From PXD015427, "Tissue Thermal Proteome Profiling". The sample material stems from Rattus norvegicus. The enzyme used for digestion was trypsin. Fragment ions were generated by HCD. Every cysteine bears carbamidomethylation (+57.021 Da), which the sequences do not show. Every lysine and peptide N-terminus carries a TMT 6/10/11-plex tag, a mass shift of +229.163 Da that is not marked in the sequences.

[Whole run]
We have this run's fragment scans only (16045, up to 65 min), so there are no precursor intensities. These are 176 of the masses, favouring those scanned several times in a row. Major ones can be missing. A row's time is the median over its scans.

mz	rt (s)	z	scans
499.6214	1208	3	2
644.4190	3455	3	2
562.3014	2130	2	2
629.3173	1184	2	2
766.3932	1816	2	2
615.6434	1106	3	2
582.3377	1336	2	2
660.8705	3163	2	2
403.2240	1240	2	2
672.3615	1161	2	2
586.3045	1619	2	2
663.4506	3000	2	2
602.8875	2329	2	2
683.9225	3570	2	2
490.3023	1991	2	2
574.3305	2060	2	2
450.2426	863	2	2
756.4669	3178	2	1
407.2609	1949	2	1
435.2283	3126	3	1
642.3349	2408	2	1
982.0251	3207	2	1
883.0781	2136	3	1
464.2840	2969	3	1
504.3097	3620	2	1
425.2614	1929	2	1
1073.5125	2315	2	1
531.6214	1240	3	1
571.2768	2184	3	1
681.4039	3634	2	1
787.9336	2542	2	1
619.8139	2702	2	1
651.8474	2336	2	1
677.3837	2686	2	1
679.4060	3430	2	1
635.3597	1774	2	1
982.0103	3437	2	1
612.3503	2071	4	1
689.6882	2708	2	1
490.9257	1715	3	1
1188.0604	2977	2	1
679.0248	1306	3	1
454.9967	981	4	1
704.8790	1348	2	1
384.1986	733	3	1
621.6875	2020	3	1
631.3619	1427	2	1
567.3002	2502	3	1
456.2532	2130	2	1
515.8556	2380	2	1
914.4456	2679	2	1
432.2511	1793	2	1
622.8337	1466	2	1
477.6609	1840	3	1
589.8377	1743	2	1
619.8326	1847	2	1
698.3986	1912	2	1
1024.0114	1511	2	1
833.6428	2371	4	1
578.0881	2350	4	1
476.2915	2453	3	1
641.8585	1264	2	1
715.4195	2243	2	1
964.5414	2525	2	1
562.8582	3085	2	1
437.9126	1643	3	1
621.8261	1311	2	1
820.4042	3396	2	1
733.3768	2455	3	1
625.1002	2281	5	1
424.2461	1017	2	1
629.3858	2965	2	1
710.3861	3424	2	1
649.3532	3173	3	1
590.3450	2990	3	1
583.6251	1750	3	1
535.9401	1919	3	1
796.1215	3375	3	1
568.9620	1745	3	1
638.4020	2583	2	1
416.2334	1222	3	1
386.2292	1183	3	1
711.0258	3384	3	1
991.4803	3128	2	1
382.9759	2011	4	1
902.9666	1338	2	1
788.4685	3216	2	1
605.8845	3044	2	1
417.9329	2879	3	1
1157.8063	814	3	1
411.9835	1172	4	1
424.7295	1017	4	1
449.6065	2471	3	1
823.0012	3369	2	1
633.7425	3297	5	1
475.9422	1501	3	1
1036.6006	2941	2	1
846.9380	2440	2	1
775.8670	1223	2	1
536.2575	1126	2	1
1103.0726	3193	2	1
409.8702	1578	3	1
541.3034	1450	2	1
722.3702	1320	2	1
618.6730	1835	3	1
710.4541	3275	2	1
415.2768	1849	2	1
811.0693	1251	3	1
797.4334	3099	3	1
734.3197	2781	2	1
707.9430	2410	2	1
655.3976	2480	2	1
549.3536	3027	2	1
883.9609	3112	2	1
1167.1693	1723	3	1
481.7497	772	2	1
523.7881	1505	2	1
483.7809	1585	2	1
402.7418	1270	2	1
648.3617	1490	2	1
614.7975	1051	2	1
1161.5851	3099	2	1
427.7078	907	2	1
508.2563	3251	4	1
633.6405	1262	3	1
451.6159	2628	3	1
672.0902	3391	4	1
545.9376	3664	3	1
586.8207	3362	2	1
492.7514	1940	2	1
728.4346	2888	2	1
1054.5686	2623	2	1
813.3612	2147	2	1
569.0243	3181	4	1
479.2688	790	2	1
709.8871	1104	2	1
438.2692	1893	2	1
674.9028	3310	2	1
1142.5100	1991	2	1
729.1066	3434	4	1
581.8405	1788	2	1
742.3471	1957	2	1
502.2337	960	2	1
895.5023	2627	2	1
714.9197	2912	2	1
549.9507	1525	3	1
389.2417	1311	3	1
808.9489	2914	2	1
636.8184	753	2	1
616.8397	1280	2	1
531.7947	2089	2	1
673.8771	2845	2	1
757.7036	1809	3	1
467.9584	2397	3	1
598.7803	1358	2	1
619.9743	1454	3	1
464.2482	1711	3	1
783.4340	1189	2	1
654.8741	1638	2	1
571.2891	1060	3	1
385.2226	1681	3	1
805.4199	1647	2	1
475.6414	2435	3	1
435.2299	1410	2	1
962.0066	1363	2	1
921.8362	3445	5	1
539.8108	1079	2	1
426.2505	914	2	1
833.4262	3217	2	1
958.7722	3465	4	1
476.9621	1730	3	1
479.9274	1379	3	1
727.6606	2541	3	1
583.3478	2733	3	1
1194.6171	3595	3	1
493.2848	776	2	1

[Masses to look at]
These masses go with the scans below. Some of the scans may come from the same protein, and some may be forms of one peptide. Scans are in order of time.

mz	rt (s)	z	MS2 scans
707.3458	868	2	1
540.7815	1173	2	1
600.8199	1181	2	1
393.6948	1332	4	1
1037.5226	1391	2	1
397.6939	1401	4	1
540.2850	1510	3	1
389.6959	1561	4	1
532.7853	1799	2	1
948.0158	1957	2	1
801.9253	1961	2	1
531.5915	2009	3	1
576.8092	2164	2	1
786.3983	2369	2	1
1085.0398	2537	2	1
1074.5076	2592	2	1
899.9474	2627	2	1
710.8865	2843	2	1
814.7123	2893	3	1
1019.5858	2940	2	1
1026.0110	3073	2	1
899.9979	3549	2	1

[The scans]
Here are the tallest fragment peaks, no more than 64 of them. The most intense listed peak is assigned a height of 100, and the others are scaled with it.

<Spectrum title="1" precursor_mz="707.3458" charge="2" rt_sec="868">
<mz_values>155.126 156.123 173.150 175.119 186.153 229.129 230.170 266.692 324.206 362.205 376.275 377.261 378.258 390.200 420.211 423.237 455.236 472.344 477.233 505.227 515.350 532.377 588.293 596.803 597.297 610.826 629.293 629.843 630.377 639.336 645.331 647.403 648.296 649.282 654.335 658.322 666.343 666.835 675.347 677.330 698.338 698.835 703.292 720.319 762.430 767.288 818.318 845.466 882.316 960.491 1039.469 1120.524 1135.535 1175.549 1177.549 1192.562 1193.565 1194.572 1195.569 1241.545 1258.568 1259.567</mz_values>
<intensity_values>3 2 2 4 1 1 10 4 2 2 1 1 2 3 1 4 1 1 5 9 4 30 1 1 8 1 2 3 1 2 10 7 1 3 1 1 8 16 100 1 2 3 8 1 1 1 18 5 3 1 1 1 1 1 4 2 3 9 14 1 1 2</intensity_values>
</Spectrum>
First choice: CDM(ox)DDKR
Reliability: 99%
Close rivals: -
Peaks accounted for:
m/z 675.35: parent-CH4SO++
m/z 532.38: y_2
m/z 818.32: b_5-CH4SO
m/z 230.17: tag ion
m/z 505.23: b_2
m/z 703.29: b_4-CH4SO
m/z 647.40: y_3
m/z 477.23: a_2
m/z 845.47: y_5-CH4SO
m/z 175.12: y_1
m/z 515.35: y_2-NH3
m/z 423.24: y_5-CH4SO++
m/z 882.32: b_5
m/z 698.84: parent-NH3++
m/z 390.20: b_1
m/z 698.34: parent-H2O++
m/z 362.21: a_1
m/z 630.38: y_3-NH3
m/z 762.43: y_4
m/z 767.29: b_4
m/z 960.49: y_6-CH4SO
m/z 455.24: y_5++

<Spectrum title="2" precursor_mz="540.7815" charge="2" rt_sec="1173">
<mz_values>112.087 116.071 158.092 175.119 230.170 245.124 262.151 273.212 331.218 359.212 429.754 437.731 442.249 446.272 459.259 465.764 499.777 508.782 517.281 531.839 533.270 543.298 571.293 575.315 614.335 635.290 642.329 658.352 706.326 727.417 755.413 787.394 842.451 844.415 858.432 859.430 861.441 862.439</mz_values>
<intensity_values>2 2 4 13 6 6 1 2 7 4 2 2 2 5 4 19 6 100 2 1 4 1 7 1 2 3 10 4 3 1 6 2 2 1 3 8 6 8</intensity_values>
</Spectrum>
First choice: EM(ox)EALSR
Reliability: 99%
Close rivals: -
Peaks accounted for:
m/z 508.78: parent-CH4SO++
m/z 175.12: y_1
m/z 642.33: b_4-CH4SO
m/z 331.22: a_1
m/z 571.29: b_3-CH4SO
m/z 755.41: b_5-CH4SO
m/z 230.17: tag ion
m/z 245.12: y_2-NH3
m/z 446.27: y_4
m/z 359.21: b_1
m/z 158.09: y_1-NH3
m/z 658.35: y_6-CH4SO
m/z 635.29: b_3
m/z 706.33: b_4
m/z 842.45: b_6-CH4SO
m/z 112.09: imm(R-NH3)
m/z 442.25: b_2-CH4SO
m/z 575.32: y_5
m/z 262.15: y_2

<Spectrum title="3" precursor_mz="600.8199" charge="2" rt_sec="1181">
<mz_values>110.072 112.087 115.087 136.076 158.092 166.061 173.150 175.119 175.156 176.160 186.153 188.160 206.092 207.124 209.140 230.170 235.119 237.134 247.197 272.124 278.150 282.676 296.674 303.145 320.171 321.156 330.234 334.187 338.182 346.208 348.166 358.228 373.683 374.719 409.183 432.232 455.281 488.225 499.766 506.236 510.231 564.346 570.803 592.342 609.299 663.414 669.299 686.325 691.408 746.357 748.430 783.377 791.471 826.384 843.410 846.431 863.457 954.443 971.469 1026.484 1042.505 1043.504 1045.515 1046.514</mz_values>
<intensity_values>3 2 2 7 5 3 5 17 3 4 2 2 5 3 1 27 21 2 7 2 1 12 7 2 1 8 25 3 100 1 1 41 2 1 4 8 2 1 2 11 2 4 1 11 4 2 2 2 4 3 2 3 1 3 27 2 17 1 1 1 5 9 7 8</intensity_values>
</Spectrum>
First choice: QPHVGDYR
Reliability: 99%
Close rivals: -
Peaks accounted for:
m/z 338.18: y_2
m/z 358.23: b_1
m/z 230.17: tag ion
m/z 843.41: y_7
m/z 330.23: a_1
m/z 235.12: internal PH
m/z 175.12: y_1
m/z 863.46: b_6
m/z 506.24: internal PHVGD
m/z 592.34: b_3
m/z 432.23: b_6++
m/z 321.16: y_2-NH3
m/z 136.08: imm(Y)
m/z 158.09: y_1-NH3
m/z 691.41: b_4
m/z 409.18: internal HVGD
m/z 609.30: y_5
m/z 564.35: a_3
m/z 334.19: internal PHV
m/z 110.07: imm(H)
m/z 826.38: y_7-NH3
m/z 207.12: internal PH-CO
m/z 746.36: y_6
m/z 663.41: a_4
m/z 510.23: y_4
m/z 237.13: internal HV
m/z 112.09: imm(R-NH3)
m/z 455.28: b_2
m/z 846.43: b_6-NH3
m/z 748.43: b_5
m/z 272.12: internal VGD
m/z 669.30: internal PHVGDY
m/z 373.68: y_6++
m/z 374.72: b_5++
m/z 209.14: internal HV-CO
m/z 346.21: b_4++
m/z 320.17: y_2-H2O

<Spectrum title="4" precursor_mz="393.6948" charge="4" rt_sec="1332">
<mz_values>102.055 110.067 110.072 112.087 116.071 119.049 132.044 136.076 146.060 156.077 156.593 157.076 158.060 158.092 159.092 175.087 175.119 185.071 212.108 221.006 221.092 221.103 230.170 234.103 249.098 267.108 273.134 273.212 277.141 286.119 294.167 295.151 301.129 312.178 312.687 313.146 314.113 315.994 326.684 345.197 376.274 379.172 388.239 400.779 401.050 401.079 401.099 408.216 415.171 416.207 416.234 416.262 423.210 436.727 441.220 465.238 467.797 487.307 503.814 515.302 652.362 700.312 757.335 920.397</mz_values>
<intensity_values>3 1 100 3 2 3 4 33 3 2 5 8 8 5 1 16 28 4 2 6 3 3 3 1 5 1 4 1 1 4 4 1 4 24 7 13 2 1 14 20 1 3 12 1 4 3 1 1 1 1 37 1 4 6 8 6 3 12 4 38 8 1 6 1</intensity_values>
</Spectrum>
First choice: DAVHYGGW(ox)EHR
Reliability: 90%
Close rivals: -
Peaks accounted for:
m/z 110.07: imm(H)
m/z 515.30: b_3
m/z 416.23: b_2
m/z 136.08: imm(Y)
m/z 175.12: y_1
m/z 312.18: y_2
m/z 345.20: b_1
m/z 326.68: b_4++
m/z 313.15: y_4-H2O++
m/z 388.24: a_2
m/z 487.31: a_3
m/z 652.36: b_4
m/z 441.22: y_3
m/z 757.34: y_6
m/z 436.73: b_6++
m/z 465.24: b_7++
m/z 156.59: y_2++
m/z 158.09: y_1-NH3
m/z 249.10: internal EH-H2O
m/z 294.17: y_2-H2O
m/z 301.13: internal HY
m/z 273.13: internal HY-CO
m/z 423.21: y_3-H2O
m/z 230.17: tag ion
m/z 112.09: imm(R-NH3)
m/z 221.09: internal YG
m/z 102.06: imm(E)
m/z 379.17: y_6++
m/z 212.11: y_3-H2O++
m/z 920.40: y_7
m/z 408.22: b_5++
m/z 159.09: imm(W)
m/z 415.17: internal HYGG
m/z 700.31: y_5
m/z 295.15: y_2-NH3
m/z 267.11: internal EH

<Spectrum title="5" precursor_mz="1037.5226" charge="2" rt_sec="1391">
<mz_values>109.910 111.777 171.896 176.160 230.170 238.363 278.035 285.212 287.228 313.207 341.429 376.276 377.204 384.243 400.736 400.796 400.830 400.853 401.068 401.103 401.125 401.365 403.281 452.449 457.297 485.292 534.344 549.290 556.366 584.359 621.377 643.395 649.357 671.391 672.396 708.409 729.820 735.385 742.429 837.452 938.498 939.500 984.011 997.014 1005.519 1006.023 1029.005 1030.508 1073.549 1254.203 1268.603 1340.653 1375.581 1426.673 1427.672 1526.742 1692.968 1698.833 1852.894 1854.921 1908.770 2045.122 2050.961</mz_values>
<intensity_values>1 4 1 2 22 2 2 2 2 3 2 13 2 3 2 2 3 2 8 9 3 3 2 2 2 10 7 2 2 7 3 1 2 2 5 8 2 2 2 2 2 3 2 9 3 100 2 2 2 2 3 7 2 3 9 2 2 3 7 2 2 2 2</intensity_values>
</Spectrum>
First choice: M(ox)ATVSASNETESSSAK
Reliability: 99%
Close rivals: -
Peaks accounted for:
m/z 230.17: tag ion
m/z 376.28: y_1
m/z 485.29: b_3-CH4SO
m/z 708.41: y_5
m/z 534.34: y_3
m/z 584.36: b_4-CH4SO
m/z 384.24: b_2-CH4SO
m/z 1005.52: parent-CH4SO++
m/z 1426.67: y_12
m/z 621.38: y_4
m/z 671.39: b_5-CH4SO
m/z 549.29: b_3
m/z 938.50: y_7
m/z 837.45: y_6
m/z 1029.01: parent-NH3++
m/z 742.43: b_6-CH4SO
m/z 377.20: b_1
m/z 735.39: b_5

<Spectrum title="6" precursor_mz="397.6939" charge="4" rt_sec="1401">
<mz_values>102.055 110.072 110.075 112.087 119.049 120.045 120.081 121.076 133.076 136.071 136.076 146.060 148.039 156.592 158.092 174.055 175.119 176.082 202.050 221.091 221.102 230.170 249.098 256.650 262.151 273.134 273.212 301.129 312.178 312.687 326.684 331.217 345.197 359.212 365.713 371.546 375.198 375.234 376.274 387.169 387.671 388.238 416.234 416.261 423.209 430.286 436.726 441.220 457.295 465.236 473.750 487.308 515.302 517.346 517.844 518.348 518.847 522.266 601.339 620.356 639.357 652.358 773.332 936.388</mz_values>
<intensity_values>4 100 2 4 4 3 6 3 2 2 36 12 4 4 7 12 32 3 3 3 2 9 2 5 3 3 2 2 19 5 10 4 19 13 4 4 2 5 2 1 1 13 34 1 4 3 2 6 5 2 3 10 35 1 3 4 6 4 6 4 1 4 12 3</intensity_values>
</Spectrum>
Relative to scan 4, the neutral mass is about 16.00 Da heavier. Shared peaks include that scan's b_4, b_4++, b_6++, b_7++, y_1, y_2, y_2++ and y_3. Shifted by that mass, divided by the ion's charge: that scan's y_6 to 773.33, y_6++ to 387.17, y_7 to 936.39.
First choice: DAVHYGGW(diox)EHR
Reliability: 90%
Close rivals: -
Peaks accounted for:
m/z 110.07: imm(H)
m/z 136.08: imm(Y)
m/z 515.30: b_3
m/z 416.23: b_2
m/z 175.12: y_1
m/z 345.20: b_1
m/z 312.18: y_2
m/z 388.24: a_2
m/z 773.33: y_6
m/z 326.68: b_4++
m/z 487.31: a_3
m/z 230.17: tag ion
m/z 158.09: y_1-NH3
m/z 441.22: y_3
m/z 423.21: y_3-H2O
m/z 156.59: y_2++
m/z 652.36: b_4
m/z 102.06: imm(E)
m/z 112.09: imm(R-NH3)
m/z 936.39: y_7
m/z 221.09: internal YG
m/z 273.13: internal HY-CO
m/z 465.24: b_7++
m/z 301.13: internal HY
m/z 436.73: b_6++
m/z 387.17: y_6++

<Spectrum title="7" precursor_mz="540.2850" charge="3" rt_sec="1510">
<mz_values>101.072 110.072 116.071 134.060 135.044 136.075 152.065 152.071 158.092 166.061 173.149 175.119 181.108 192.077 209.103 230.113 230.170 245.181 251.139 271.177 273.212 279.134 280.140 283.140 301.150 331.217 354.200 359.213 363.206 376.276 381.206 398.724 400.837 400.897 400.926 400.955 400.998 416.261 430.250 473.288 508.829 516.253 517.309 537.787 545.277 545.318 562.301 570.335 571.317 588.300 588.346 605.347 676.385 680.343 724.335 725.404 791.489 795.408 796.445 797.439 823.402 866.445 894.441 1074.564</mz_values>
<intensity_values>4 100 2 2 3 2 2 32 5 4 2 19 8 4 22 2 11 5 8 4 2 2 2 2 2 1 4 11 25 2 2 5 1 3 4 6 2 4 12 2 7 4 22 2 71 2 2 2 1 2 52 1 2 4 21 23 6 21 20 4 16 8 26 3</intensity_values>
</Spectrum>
First choice: unidentified

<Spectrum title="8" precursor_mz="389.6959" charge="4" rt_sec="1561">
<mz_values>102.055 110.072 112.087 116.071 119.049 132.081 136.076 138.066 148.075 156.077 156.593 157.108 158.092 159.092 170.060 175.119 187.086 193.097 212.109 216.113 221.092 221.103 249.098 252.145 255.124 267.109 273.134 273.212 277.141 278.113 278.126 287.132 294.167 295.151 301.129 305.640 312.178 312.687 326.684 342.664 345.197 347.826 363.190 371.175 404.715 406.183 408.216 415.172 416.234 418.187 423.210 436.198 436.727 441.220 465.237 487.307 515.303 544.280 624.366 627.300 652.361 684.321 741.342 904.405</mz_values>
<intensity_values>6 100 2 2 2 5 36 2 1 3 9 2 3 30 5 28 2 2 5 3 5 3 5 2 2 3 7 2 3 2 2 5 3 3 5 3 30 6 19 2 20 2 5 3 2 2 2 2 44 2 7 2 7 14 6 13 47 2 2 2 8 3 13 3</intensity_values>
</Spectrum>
Against scan 4, the neutral mass is about 16.00 Da lighter. The peaks in common include that scan's b_4++, b_5++, b_6++, b_7++, y_1, y_2, y_2++ and y_3. Shifted by that mass, divided by the ion's charge: scan 4's y_5 to 684.32, y_6 to 741.34, y_6++ to 371.18, y_7 to 904.41.
First choice: DAVHYGGWEHR
Reliability: 99%
Close rivals: -
Peaks accounted for:
m/z 110.07: imm(H)
m/z 515.30: b_3
m/z 416.23: b_2
m/z 136.08: imm(Y)
m/z 312.18: y_2
m/z 159.09: imm(W)
m/z 175.12: y_1
m/z 345.20: b_1
m/z 326.68: b_4++
m/z 441.22: y_3
m/z 741.34: y_6
m/z 487.31: a_3
m/z 156.59: y_2++
m/z 652.36: b_4
m/z 423.21: y_3-H2O
m/z 273.13: internal HY-CO
m/z 436.73: b_6++
m/z 465.24: b_7++
m/z 102.06: imm(E)
m/z 301.13: internal HY
m/z 221.09: internal YG
m/z 249.10: internal EH-H2O
m/z 212.11: y_3-H2O++
m/z 158.09: y_1-NH3
m/z 295.15: y_2-NH3
m/z 371.18: y_6++
m/z 684.32: y_5
m/z 904.41: y_7
m/z 305.64: y_4-NH3++
m/z 294.17: y_2-H2O
m/z 267.11: internal EH
m/z 408.22: b_5++
m/z 278.11: internal YGG
m/z 342.66: y_5++
m/z 112.09: imm(R-NH3)
m/z 624.37: a_4
m/z 627.30: y_4
m/z 193.10: internal YG-CO
m/z 347.83: y_8+++
m/z 415.17: internal HYGG
m/z 157.11: y_1-H2O

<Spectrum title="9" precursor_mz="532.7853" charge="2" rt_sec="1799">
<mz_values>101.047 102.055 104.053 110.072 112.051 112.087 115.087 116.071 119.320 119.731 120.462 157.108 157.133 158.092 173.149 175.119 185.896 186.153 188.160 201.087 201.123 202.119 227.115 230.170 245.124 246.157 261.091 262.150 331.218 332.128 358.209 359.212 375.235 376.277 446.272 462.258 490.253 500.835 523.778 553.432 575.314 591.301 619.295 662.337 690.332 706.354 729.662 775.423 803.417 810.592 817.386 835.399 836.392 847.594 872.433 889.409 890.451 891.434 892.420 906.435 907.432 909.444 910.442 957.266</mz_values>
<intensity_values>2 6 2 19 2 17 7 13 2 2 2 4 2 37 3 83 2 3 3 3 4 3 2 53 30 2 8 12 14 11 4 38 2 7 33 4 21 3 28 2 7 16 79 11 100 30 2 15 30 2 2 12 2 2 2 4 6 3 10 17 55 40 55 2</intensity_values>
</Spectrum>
Relative to scan 2, the neutral mass is about 15.99 Da lighter. The peaks in common include scan 2's b_1, y_1, y_2, y_4 and y_5. Moved by the same mass: scan 2's b_3 to 619.30, b_4 to 690.33.
First choice: EMEALSR
Reliability: 99%
Close rivals: -
Peaks accounted for:
m/z 690.33: b_4
m/z 175.12: y_1
m/z 619.30: b_3
m/z 230.17: tag ion
m/z 359.21: b_1
m/z 158.09: y_1-NH3
m/z 446.27: y_4
m/z 245.12: y_2-NH3
m/z 803.42: b_5
m/z 706.35: y_6
m/z 523.78: parent-H2O++
m/z 490.25: b_2
m/z 112.09: imm(R-NH3)
m/z 591.30: a_3
m/z 775.42: a_5
m/z 331.22: a_1
m/z 262.15: y_2
m/z 662.34: a_4
m/z 332.13: internal MEA
m/z 261.09: internal ME
m/z 575.31: y_5
m/z 102.06: imm(E)
m/z 890.45: b_6
m/z 462.26: a_2
m/z 358.21: y_3-NH3
m/z 157.11: y_1-H2O
m/z 201.12: internal LS
m/z 201.09: internal EA
m/z 872.43: b_6-H2O
m/z 375.24: y_3
m/z 104.05: imm(M)

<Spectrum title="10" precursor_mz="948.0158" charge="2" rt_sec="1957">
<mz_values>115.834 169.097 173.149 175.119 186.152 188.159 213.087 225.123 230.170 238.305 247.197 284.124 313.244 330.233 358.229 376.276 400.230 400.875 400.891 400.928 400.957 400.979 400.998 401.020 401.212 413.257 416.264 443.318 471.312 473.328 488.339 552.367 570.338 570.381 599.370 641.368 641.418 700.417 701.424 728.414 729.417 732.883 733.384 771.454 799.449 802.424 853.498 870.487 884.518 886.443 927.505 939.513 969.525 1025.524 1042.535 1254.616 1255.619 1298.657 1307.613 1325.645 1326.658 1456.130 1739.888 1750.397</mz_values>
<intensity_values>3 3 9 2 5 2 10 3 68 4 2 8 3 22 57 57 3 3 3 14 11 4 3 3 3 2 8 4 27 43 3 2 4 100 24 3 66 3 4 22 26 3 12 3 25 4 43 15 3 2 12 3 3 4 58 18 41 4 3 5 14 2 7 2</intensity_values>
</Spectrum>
First choice: QLQEAAGDPDAPPK
Reliability: 99%
Close rivals: -
Peaks accounted for:
m/z 570.38: y_3
m/z 230.17: tag ion
m/z 641.42: y_4
m/z 1042.54: b_8
m/z 358.23: b_1
m/z 376.28: y_1
m/z 853.50: y_6
m/z 473.33: y_2
m/z 471.31: b_2
m/z 799.45: b_5
m/z 599.37: b_3
m/z 728.41: b_4
m/z 330.23: a_1
m/z 1254.62: b_10
m/z 870.49: b_6
m/z 927.51: b_7
m/z 213.09: internal DP
m/z 284.12: internal PDA
m/z 1325.65: b_11
m/z 443.32: a_2
m/z 700.42: a_4
m/z 771.45: a_5
m/z 169.10: internal AP
m/z 552.37: y_3-H2O

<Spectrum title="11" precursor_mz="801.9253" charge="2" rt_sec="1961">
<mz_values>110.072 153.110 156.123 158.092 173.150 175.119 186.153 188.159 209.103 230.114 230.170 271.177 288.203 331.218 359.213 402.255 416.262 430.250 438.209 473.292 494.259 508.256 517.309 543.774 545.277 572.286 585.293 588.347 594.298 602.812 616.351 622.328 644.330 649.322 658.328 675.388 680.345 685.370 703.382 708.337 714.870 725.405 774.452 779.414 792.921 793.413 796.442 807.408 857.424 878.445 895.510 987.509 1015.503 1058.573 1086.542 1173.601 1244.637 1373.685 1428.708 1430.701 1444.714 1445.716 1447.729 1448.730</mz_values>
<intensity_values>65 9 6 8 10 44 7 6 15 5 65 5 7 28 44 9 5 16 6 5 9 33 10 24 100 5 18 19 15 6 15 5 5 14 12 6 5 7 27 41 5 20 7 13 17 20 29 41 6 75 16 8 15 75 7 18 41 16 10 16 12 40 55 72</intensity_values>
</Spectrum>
First choice: EADYVAHATQLR
Reliability: 99%
Close rivals: -
Peaks accounted for:
m/z 545.28: b_3
m/z 878.45: b_6
m/z 1058.57: y_9
m/z 230.17: tag ion
m/z 110.07: imm(H)
m/z 175.12: y_1
m/z 359.21: b_1
m/z 1244.64: y_11
m/z 807.41: b_5
m/z 708.34: b_4
m/z 508.26: b_7++
m/z 796.44: y_7
m/z 331.22: a_1
m/z 543.77: b_8++
m/z 725.41: y_6
m/z 793.41: parent-NH3++
m/z 588.35: y_5
m/z 1173.60: y_10
m/z 585.29: b_9-H2O++
m/z 792.92: parent-H2O++
m/z 430.25: b_2
m/z 895.51: y_8
m/z 209.10: internal AH
m/z 1015.50: b_7
m/z 594.30: b_9++
m/z 649.32: b_10-H2O++
m/z 779.41: y_7-NH3
m/z 658.33: b_10++
m/z 517.31: y_4
m/z 402.26: a_2
m/z 987.51: a_7
m/z 158.09: y_1-NH3
m/z 1086.54: b_8
m/z 288.20: y_2
m/z 438.21: internal HATQ
m/z 680.35: a_4
m/z 271.18: y_2-NH3
m/z 416.26: y_3
m/z 230.11: internal TQ
m/z 714.87: b_11++

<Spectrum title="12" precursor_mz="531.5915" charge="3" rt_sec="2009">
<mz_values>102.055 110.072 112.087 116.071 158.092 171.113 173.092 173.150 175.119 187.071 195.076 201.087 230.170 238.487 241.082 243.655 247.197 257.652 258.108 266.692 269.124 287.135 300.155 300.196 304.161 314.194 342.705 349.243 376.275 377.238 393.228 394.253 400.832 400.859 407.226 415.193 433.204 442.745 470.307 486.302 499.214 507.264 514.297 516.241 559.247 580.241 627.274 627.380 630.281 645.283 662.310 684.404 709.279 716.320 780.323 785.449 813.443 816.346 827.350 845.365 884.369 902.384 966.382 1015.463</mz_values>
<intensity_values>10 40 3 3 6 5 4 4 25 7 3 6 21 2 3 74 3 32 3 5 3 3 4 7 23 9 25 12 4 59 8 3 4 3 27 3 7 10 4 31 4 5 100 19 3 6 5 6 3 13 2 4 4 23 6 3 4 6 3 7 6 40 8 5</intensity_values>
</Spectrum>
First choice: FHLGEAEM(ox)EER
Reliability: 99%
Close rivals: -
Peaks accounted for:
m/z 514.30: b_2
m/z 377.24: b_1
m/z 902.38: y_8-CH4SO
m/z 110.07: imm(H)
m/z 257.65: b_2++
m/z 486.30: a_2
m/z 407.23: b_5++
m/z 342.71: b_4++
m/z 175.12: y_1
m/z 716.32: y_6-CH4SO
m/z 304.16: y_2
m/z 230.17: tag ion
m/z 516.24: y_4-CH4SO
m/z 645.28: y_5-CH4SO
m/z 349.24: a_1
m/z 442.75: b_6++
m/z 102.06: imm(E)
m/z 314.19: b_3++
m/z 966.38: y_8
m/z 433.20: y_3
m/z 845.37: y_7-CH4SO
m/z 187.07: internal GE
m/z 158.09: y_1-NH3
m/z 627.38: b_3
m/z 780.32: y_6
m/z 580.24: y_4
m/z 201.09: internal EA
m/z 171.11: internal LG
m/z 507.26: b_7++
m/z 1015.46: y_9-CH4SO
m/z 684.40: b_4
m/z 173.09: internal EA-CO
m/z 813.44: b_5
m/z 300.16: internal LGE
m/z 709.28: y_5
m/z 287.14: y_2-NH3
m/z 112.09: imm(R-NH3)
m/z 415.19: y_3-H2O
m/z 258.11: internal GEA
m/z 785.45: a_5

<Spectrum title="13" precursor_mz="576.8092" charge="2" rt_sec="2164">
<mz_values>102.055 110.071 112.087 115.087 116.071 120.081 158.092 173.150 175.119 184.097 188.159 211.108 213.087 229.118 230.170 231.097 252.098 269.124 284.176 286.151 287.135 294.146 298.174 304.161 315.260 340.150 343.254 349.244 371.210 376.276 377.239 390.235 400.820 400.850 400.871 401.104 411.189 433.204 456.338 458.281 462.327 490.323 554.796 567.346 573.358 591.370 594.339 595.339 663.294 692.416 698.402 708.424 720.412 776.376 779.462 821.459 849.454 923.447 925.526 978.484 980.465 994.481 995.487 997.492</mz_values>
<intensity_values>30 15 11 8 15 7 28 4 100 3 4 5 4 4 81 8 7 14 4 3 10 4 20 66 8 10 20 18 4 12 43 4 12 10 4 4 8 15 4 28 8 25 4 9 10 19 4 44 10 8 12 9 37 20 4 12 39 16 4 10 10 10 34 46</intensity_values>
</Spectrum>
First choice: FITEEER
Reliability: 99%
Close rivals: -
Peaks accounted for:
m/z 175.12: y_1
m/z 230.17: tag ion
m/z 304.16: y_2
m/z 377.24: b_1
m/z 849.45: b_5
m/z 720.41: b_4
m/z 102.06: imm(E)
m/z 158.09: y_1-NH3
m/z 490.32: b_2
m/z 776.38: y_6
m/z 591.37: b_3
m/z 349.24: a_1
m/z 433.20: y_3
m/z 821.46: a_5
m/z 112.09: imm(R-NH3)
m/z 287.14: y_2-NH3
m/z 573.36: b_3-H2O
m/z 663.29: y_5
m/z 692.42: a_4
m/z 231.10: internal TE
m/z 462.33: a_2
m/z 120.08: imm(F)
m/z 213.09: internal TE-H2O
m/z 286.15: y_2-H2O

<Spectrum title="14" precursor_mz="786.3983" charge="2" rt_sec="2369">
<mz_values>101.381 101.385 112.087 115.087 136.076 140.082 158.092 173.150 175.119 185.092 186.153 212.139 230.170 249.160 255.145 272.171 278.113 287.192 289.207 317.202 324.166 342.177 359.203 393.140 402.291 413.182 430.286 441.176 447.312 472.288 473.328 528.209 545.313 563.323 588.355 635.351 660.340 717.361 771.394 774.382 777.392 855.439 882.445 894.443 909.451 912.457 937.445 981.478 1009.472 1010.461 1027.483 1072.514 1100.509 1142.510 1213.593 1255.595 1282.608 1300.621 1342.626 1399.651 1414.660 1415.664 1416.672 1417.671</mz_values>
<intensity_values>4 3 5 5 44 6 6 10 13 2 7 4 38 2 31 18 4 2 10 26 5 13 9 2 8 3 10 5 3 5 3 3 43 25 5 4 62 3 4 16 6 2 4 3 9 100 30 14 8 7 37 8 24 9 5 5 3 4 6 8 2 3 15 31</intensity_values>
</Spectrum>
First choice: SLDN(deam)GGYYISPR
Reliability: 99%
Close rivals: -
Peaks accounted for:
m/z 912.46: y_8
m/z 660.34: b_4
m/z 136.08: imm(Y)
m/z 545.31: b_3
m/z 230.17: tag ion
m/z 1027.48: y_9
m/z 255.15: y_2-NH3
m/z 937.45: b_7
m/z 317.20: b_1
m/z 1100.51: b_8
m/z 272.17: y_2
m/z 774.38: b_6
m/z 342.18: y_3-NH3
m/z 175.12: y_1
m/z 430.29: b_2
m/z 289.21: a_1
m/z 359.20: y_3
m/z 909.45: a_7
m/z 1142.51: y_10
m/z 1072.51: a_8
m/z 1009.47: y_9-H2O
m/z 402.29: a_2
m/z 1010.46: y_9-NH3
m/z 777.39: parent-H2O++
m/z 158.09: y_1-NH3
m/z 1255.60: y_11
m/z 1213.59: b_9
m/z 112.09: imm(R-NH3)
m/z 472.29: y_4
m/z 441.18: internal GGYY
m/z 278.11: internal GGY
m/z 635.35: y_5
m/z 1300.62: b_10
m/z 717.36: b_5
m/z 1282.61: b_10-H2O
m/z 894.44: y_8-H2O
m/z 855.44: y_7
m/z 393.14: internal N(deam)GGY
m/z 185.09: internal SP

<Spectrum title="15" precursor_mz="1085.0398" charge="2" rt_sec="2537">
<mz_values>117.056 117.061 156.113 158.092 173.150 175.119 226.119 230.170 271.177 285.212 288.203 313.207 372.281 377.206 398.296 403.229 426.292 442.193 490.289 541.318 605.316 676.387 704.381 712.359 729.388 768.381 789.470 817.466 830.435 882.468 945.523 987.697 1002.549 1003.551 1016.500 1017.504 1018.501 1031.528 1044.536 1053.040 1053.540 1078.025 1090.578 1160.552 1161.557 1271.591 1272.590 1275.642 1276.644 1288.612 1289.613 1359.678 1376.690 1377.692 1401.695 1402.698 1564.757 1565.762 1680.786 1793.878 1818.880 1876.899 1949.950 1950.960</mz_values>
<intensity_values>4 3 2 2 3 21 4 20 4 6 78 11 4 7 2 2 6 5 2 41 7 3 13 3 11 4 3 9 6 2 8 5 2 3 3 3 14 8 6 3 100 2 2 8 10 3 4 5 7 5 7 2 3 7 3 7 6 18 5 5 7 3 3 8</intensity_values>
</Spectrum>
First choice: M(ox)LDYLQGSGETPQTDIR
Reliability: 99%
Close rivals: -
Peaks accounted for:
m/z 288.20: y_2
m/z 541.32: b_3-CH4SO
m/z 175.12: y_1
m/z 230.17: tag ion
m/z 704.38: b_4-CH4SO
m/z 729.39: y_6
m/z 1161.56: y_11 13C
m/z 817.47: b_5-CH4SO
m/z 1160.55: y_11
m/z 945.52: b_6-CH4SO
m/z 605.32: b_3
m/z 1289.61: y_12 13C
m/z 1276.64: b_10-CH4SO 13C
m/z 377.21: b_1
m/z 1564.76: y_14
m/z 426.29: b_2-CH4SO
m/z 830.44: y_7
m/z 442.19: internal PQTD
m/z 1288.61: y_12
m/z 1275.64: b_10-CH4SO
m/z 768.38: b_4
m/z 1272.59: y_12-NH3 13C
m/z 271.18: y_2-NH3
m/z 1376.69: b_11-CH4SO
m/z 1401.70: y_13
m/z 1017.50: y_9 13C
m/z 1016.50: y_9
m/z 1003.55: b_7-CH4SO 13C
m/z 712.36: y_6-NH3
m/z 1271.59: y_12-NH3
m/z 1053.04: parent-CH4SO++
m/z 158.09: y_1-NH3
m/z 1002.55: b_7-CH4SO
m/z 403.23: y_3
m/z 490.29: b_2

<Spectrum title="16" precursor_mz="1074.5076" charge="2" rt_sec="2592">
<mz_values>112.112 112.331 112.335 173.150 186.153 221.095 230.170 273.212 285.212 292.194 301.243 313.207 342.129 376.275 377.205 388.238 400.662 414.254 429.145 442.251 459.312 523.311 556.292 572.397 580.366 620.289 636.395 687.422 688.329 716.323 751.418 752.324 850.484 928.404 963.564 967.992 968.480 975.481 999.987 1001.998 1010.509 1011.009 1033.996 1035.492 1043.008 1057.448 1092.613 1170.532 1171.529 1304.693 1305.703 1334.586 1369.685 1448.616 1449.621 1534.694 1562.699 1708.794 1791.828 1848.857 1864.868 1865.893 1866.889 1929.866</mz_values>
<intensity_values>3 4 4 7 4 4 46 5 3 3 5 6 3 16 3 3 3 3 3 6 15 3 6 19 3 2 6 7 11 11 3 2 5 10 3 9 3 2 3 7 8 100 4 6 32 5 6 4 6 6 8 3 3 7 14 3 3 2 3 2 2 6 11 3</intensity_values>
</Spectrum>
First choice: M(ox)ENCPDELYDIM(ox)K
Reliability: 90%
Close rivals: -
Peaks accounted for:
m/z 230.17: tag ion
m/z 572.40: y_3-CH4SO
m/z 376.28: y_1
m/z 459.31: y_2-CH4SO
m/z 716.32: b_4-CH4SO
m/z 928.40: b_6-CH4SO
m/z 1305.70: y_9-CH4SO 13C
m/z 1448.62: b_10-CH4SO
m/z 687.42: y_4-CH4SO
m/z 442.25: b_2-CH4SO
m/z 556.29: b_3-CH4SO
m/z 1092.61: y_7-CH4SO
m/z 1304.69: y_9-CH4SO
m/z 636.40: y_3
m/z 1057.45: b_7-CH4SO
m/z 850.48: y_5-CH4SO
m/z 1170.53: b_8-CH4SO
m/z 523.31: y_2
m/z 377.21: b_1
m/z 751.42: y_4
m/z 963.56: y_6-CH4SO
m/z 620.29: b_3

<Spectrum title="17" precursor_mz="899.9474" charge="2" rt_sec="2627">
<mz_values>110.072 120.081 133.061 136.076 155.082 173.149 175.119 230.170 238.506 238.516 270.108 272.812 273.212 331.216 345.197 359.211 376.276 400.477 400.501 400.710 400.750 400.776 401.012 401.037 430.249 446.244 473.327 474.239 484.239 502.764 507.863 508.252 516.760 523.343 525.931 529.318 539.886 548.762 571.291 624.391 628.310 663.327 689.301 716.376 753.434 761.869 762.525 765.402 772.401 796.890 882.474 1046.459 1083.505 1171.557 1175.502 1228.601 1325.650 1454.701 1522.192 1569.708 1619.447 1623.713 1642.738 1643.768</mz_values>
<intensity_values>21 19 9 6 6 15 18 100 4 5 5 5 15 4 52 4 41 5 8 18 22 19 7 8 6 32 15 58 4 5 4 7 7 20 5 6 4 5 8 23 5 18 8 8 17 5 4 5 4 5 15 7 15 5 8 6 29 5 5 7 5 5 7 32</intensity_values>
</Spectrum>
First choice: DEPGAW(diox)EETFK
Reliability: 90%
Close rivals: -
Peaks accounted for:
m/z 230.17: tag ion
m/z 474.24: b_2
m/z 345.20: b_1
m/z 376.28: y_1
m/z 446.24: a_2
m/z 1325.65: y_9
m/z 624.39: y_3
m/z 523.34: y_2
m/z 120.08: imm(F)
m/z 663.33: y_9++
m/z 753.43: y_4
m/z 1083.51: y_6-NH3
m/z 882.47: y_5
m/z 1175.50: b_8
m/z 571.29: b_3
m/z 1046.46: b_7
m/z 1228.60: y_8
m/z 155.08: internal PG
m/z 628.31: b_4
m/z 1454.70: y_10

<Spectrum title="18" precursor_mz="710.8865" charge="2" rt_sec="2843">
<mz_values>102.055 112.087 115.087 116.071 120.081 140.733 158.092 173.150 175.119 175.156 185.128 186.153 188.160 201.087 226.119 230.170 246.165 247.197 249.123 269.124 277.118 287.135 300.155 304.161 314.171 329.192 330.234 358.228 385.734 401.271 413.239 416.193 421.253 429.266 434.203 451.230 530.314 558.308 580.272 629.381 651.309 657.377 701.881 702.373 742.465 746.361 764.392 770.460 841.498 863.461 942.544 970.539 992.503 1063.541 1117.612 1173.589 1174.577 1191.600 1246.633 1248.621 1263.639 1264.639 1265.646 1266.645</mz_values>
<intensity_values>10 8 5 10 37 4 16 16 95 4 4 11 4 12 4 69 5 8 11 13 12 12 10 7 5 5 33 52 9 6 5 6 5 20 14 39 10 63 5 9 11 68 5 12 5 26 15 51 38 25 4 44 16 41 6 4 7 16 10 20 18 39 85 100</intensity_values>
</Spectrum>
First choice: QAEVLAEFER
Reliability: 99%
Close rivals: -
Peaks accounted for:
m/z 175.12: y_1
m/z 230.17: tag ion
m/z 657.38: b_4
m/z 558.31: b_3
m/z 358.23: b_1
m/z 770.46: b_5
m/z 970.54: b_7
m/z 1063.54: y_9
m/z 451.23: y_3
m/z 841.50: b_6
m/z 120.08: imm(F)
m/z 330.23: a_1
m/z 863.46: y_7
m/z 429.27: b_2
m/z 992.50: y_8
m/z 158.09: y_1-NH3
m/z 764.39: y_6
m/z 434.20: y_3-NH3
m/z 277.12: internal EF
m/z 702.37: parent-NH3++
m/z 287.14: y_2-NH3
m/z 201.09: internal AE
m/z 249.12: internal EF-CO
m/z 651.31: y_5
m/z 530.31: a_3
m/z 102.06: imm(E)
m/z 300.16: internal AEV
m/z 629.38: a_4
m/z 112.09: imm(R-NH3)
m/z 304.16: y_2
m/z 1117.61: b_8
m/z 401.27: a_2
m/z 413.24: internal AEVL
m/z 580.27: y_4
m/z 742.47: a_5
m/z 314.17: internal LAE
m/z 701.88: parent-H2O++
m/z 942.54: a_7
m/z 185.13: internal LA

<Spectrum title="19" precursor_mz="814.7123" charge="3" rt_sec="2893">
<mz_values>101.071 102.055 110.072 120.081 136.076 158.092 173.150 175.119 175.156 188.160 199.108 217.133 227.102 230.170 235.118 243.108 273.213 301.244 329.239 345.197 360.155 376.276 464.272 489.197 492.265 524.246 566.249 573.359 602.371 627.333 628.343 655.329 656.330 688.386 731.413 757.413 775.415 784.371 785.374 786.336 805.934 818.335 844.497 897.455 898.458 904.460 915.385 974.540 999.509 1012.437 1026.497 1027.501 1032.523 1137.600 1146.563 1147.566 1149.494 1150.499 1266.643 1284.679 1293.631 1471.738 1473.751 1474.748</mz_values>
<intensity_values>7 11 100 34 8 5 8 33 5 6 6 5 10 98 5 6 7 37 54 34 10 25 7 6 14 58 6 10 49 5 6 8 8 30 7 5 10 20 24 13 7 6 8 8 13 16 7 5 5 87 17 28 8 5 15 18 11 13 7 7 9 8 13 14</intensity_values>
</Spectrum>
First choice: VPFDSEQNFHPEFDGYER
Reliability: 99%
Close rivals: -
Peaks accounted for:
m/z 110.07: imm(H)
m/z 230.17: tag ion
m/z 1012.44: y_8
m/z 524.25: y_4
m/z 329.24: b_1
m/z 301.24: a_1
m/z 120.08: imm(F)
m/z 175.12: y_1
m/z 688.39: b_4
m/z 1147.57: b_8 13C
m/z 904.46: b_6
m/z 1146.56: b_8
m/z 1150.50: y_9 13C
m/z 786.34: y_6
m/z 102.06: imm(E)
m/z 1149.49: y_9
m/z 775.42: b_5
m/z 227.10: internal PE
m/z 360.16: internal PFD
m/z 573.36: b_3
m/z 1293.63: b_9
m/z 1032.52: b_7
m/z 136.08: imm(Y)
m/z 915.39: y_7
m/z 101.07: imm(Q)
m/z 243.11: internal QN
m/z 489.20: internal PEFD
m/z 199.11: internal PE-CO
m/z 566.25: y_9-H2O++
m/z 757.41: b_5-H2O
m/z 235.12: internal HP
m/z 158.09: y_1-NH3

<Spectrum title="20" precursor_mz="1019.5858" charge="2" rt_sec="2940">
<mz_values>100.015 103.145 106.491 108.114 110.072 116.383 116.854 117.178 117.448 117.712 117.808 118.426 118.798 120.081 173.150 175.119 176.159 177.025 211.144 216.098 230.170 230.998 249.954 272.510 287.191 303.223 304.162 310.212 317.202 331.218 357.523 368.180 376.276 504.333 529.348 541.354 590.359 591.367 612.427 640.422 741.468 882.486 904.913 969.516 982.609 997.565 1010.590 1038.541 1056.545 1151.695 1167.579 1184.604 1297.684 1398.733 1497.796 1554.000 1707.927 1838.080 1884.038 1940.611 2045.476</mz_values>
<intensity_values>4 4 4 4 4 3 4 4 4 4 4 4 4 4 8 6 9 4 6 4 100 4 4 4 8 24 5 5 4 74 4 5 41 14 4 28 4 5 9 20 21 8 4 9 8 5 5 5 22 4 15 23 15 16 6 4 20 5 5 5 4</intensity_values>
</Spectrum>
First choice: TPLVTIQSSGSFSQK
Reliability: 99%
Close rivals: -
Peaks accounted for:
m/z 230.17: tag ion
m/z 331.22: b_1
m/z 376.28: y_1
m/z 541.35: b_3
m/z 303.22: a_1
m/z 1184.60: y_9
m/z 1056.55: y_8
m/z 741.47: b_5
m/z 640.42: b_4
m/z 1707.93: y_14
m/z 1398.73: y_11
m/z 1297.68: y_10
m/z 1167.58: y_9-NH3
m/z 504.33: y_2
m/z 969.52: y_7
m/z 612.43: a_4
m/z 982.61: b_7
m/z 882.49: y_6
m/z 211.14: internal PL
m/z 1497.80: y_12
m/z 591.37: y_3
m/z 310.21: internal PLV
m/z 1010.59: parent-H2O++
m/z 1038.54: y_8-H2O
m/z 120.08: imm(F)
m/z 216.10: internal QS

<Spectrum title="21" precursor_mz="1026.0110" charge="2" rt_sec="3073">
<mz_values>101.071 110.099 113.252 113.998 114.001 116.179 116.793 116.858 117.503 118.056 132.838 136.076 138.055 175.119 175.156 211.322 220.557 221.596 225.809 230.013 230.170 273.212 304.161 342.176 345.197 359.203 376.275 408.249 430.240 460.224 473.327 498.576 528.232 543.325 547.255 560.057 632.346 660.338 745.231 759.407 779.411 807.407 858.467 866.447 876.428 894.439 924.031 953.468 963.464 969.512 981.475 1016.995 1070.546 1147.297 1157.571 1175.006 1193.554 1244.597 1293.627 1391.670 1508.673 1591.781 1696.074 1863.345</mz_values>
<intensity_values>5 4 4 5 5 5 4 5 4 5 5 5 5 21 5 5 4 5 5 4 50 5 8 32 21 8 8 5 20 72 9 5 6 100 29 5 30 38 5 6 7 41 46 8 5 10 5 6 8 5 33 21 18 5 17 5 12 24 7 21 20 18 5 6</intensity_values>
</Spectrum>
First choice: DDSLFSSPDVTDIAPSR
Reliability: 99%
Close rivals: -
Peaks accounted for:
m/z 543.33: y_5
m/z 460.22: b_2
m/z 230.17: tag ion
m/z 858.47: y_8
m/z 807.41: b_5
m/z 660.34: b_4
m/z 981.48: b_7
m/z 342.18: y_3-NH3
m/z 632.35: a_4
m/z 547.26: b_3
m/z 1244.60: y_12
m/z 175.12: y_1
m/z 1391.67: y_13
m/z 1017.00: parent-H2O++
m/z 345.20: b_1
m/z 430.24: y_4
m/z 1591.78: y_15
m/z 1070.55: y_10
m/z 1157.57: y_11
m/z 1193.55: b_9
m/z 894.44: b_6
m/z 963.46: b_7-H2O
m/z 359.20: y_3
m/z 866.45: a_6
m/z 779.41: a_5
m/z 759.41: y_7
m/z 528.23: internal PDVTD
m/z 876.43: b_6-H2O

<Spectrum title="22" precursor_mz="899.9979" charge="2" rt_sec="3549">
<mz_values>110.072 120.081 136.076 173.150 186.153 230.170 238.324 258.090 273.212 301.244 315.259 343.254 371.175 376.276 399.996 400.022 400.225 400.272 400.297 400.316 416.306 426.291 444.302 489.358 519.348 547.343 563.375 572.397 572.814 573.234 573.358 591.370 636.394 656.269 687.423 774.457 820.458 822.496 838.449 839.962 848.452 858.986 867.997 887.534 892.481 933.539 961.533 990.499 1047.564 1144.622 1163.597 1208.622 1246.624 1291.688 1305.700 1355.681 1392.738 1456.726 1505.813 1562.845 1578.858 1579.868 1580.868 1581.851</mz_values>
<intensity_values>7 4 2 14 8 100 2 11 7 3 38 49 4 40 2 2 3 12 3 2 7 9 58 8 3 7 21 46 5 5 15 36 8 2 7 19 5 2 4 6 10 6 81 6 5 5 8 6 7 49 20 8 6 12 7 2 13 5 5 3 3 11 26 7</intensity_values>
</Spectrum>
First choice: ITFPCISDM(ox)IK
Reliability: 99%
Close rivals: -
Peaks accounted for:
m/z 230.17: tag ion
m/z 868.00: parent-CH4SO++
m/z 444.30: b_2
m/z 1144.62: y_8-CH4SO
m/z 343.25: b_1
m/z 572.40: y_3-CH4SO
m/z 376.28: y_1
m/z 315.26: a_1
m/z 591.37: b_3
m/z 563.38: a_3
m/z 1163.60: b_8
m/z 774.46: y_5-CH4SO
m/z 573.36: b_3-H2O
m/z 1392.74: y_10-CH4SO
m/z 1291.69: y_9-CH4SO
m/z 258.09: internal PC
m/z 848.45: b_5
m/z 426.29: b_2-H2O
m/z 1208.62: y_8
m/z 636.39: y_3
m/z 489.36: y_2
m/z 961.53: b_6
m/z 1047.56: y_7-CH4SO
m/z 687.42: y_4-CH4SO
m/z 416.31: a_2
m/z 1246.62: b_9-CH4SO
m/z 887.53: y_6-CH4SO
m/z 820.46: a_5
m/z 573.23: internal PCISD
m/z 933.54: a_6
m/z 1456.73: y_10
m/z 838.45: y_5
m/z 371.18: internal PCI
m/z 120.08: imm(F)
m/z 1355.68: y_9

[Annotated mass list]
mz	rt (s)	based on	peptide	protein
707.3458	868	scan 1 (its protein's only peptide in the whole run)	CDM(ox)DDKR	Rab10 (rests on one peptide)
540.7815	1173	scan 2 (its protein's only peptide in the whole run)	EM(ox)EALSR	Slc16a7 (rests on one peptide)
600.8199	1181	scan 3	QPHVGDYR	Psme1
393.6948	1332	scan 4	DAVHYGGW(ox)EHR	Ganab
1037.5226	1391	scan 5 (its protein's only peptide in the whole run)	M(ox)ATVSASNETESSSAK	Akap17a (rests on one peptide)
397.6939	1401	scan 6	DAVHYGGW(diox)EHR	Ganab
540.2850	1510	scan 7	not assigned	-
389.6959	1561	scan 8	DAVHYGGWEHR	Ganab
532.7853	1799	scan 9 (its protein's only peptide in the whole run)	EMEALSR	Slc16a7 (rests on one peptide)
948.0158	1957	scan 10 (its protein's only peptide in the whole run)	QLQEAAGDPDAPPK	Zftraf1 (rests on one peptide)
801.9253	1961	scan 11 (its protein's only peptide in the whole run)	EADYVAHATQLR	Hebp1 (rests on one peptide)
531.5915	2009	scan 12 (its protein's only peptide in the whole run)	FHLGEAEM(ox)EER	RCG52346, isoform CRA_b (A6K128) (rests on one peptide)
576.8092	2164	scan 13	FITEEER	Dars2
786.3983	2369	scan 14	SLDN(deam)GGYYISPR	Lyn
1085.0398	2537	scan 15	M(ox)LDYLQGSGETPQTDIR	Ganab
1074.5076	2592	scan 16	M(ox)ENCPDELYDIM(ox)K	Lyn
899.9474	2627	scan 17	DEPGAW(diox)EETFK	Ganab
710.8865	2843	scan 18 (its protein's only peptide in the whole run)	QAEVLAEFER	Prpf4 (rests on one peptide)
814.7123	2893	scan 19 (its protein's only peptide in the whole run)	VPFDSEQNFHPEFDGYER	Pgghg (rests on one peptide)
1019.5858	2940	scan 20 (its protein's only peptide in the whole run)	TPLVTIQSSGSFSQK	Mug1 (rests on one peptide)
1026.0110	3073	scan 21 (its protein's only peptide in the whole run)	DDSLFSSPDVTDIAPSR	Xrcc4 (rests on one peptide)
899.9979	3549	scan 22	ITFPCISDM(ox)IK	Lyn

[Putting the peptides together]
- Scans 4, 6, 8, 15 and 17: 3 peptides of Glucosidase II alpha subunit (Ganab, D3ZAN3). These scans cover residues 243-253, 360-376 and 581-591 of its 966 residues.
- Scans 14, 16 and 22: 3 peptides of Tyrosine-protein kinase Lyn (Lyn, Q07014). These scans cover residues 187-209 and 465-477 of its 512 residues.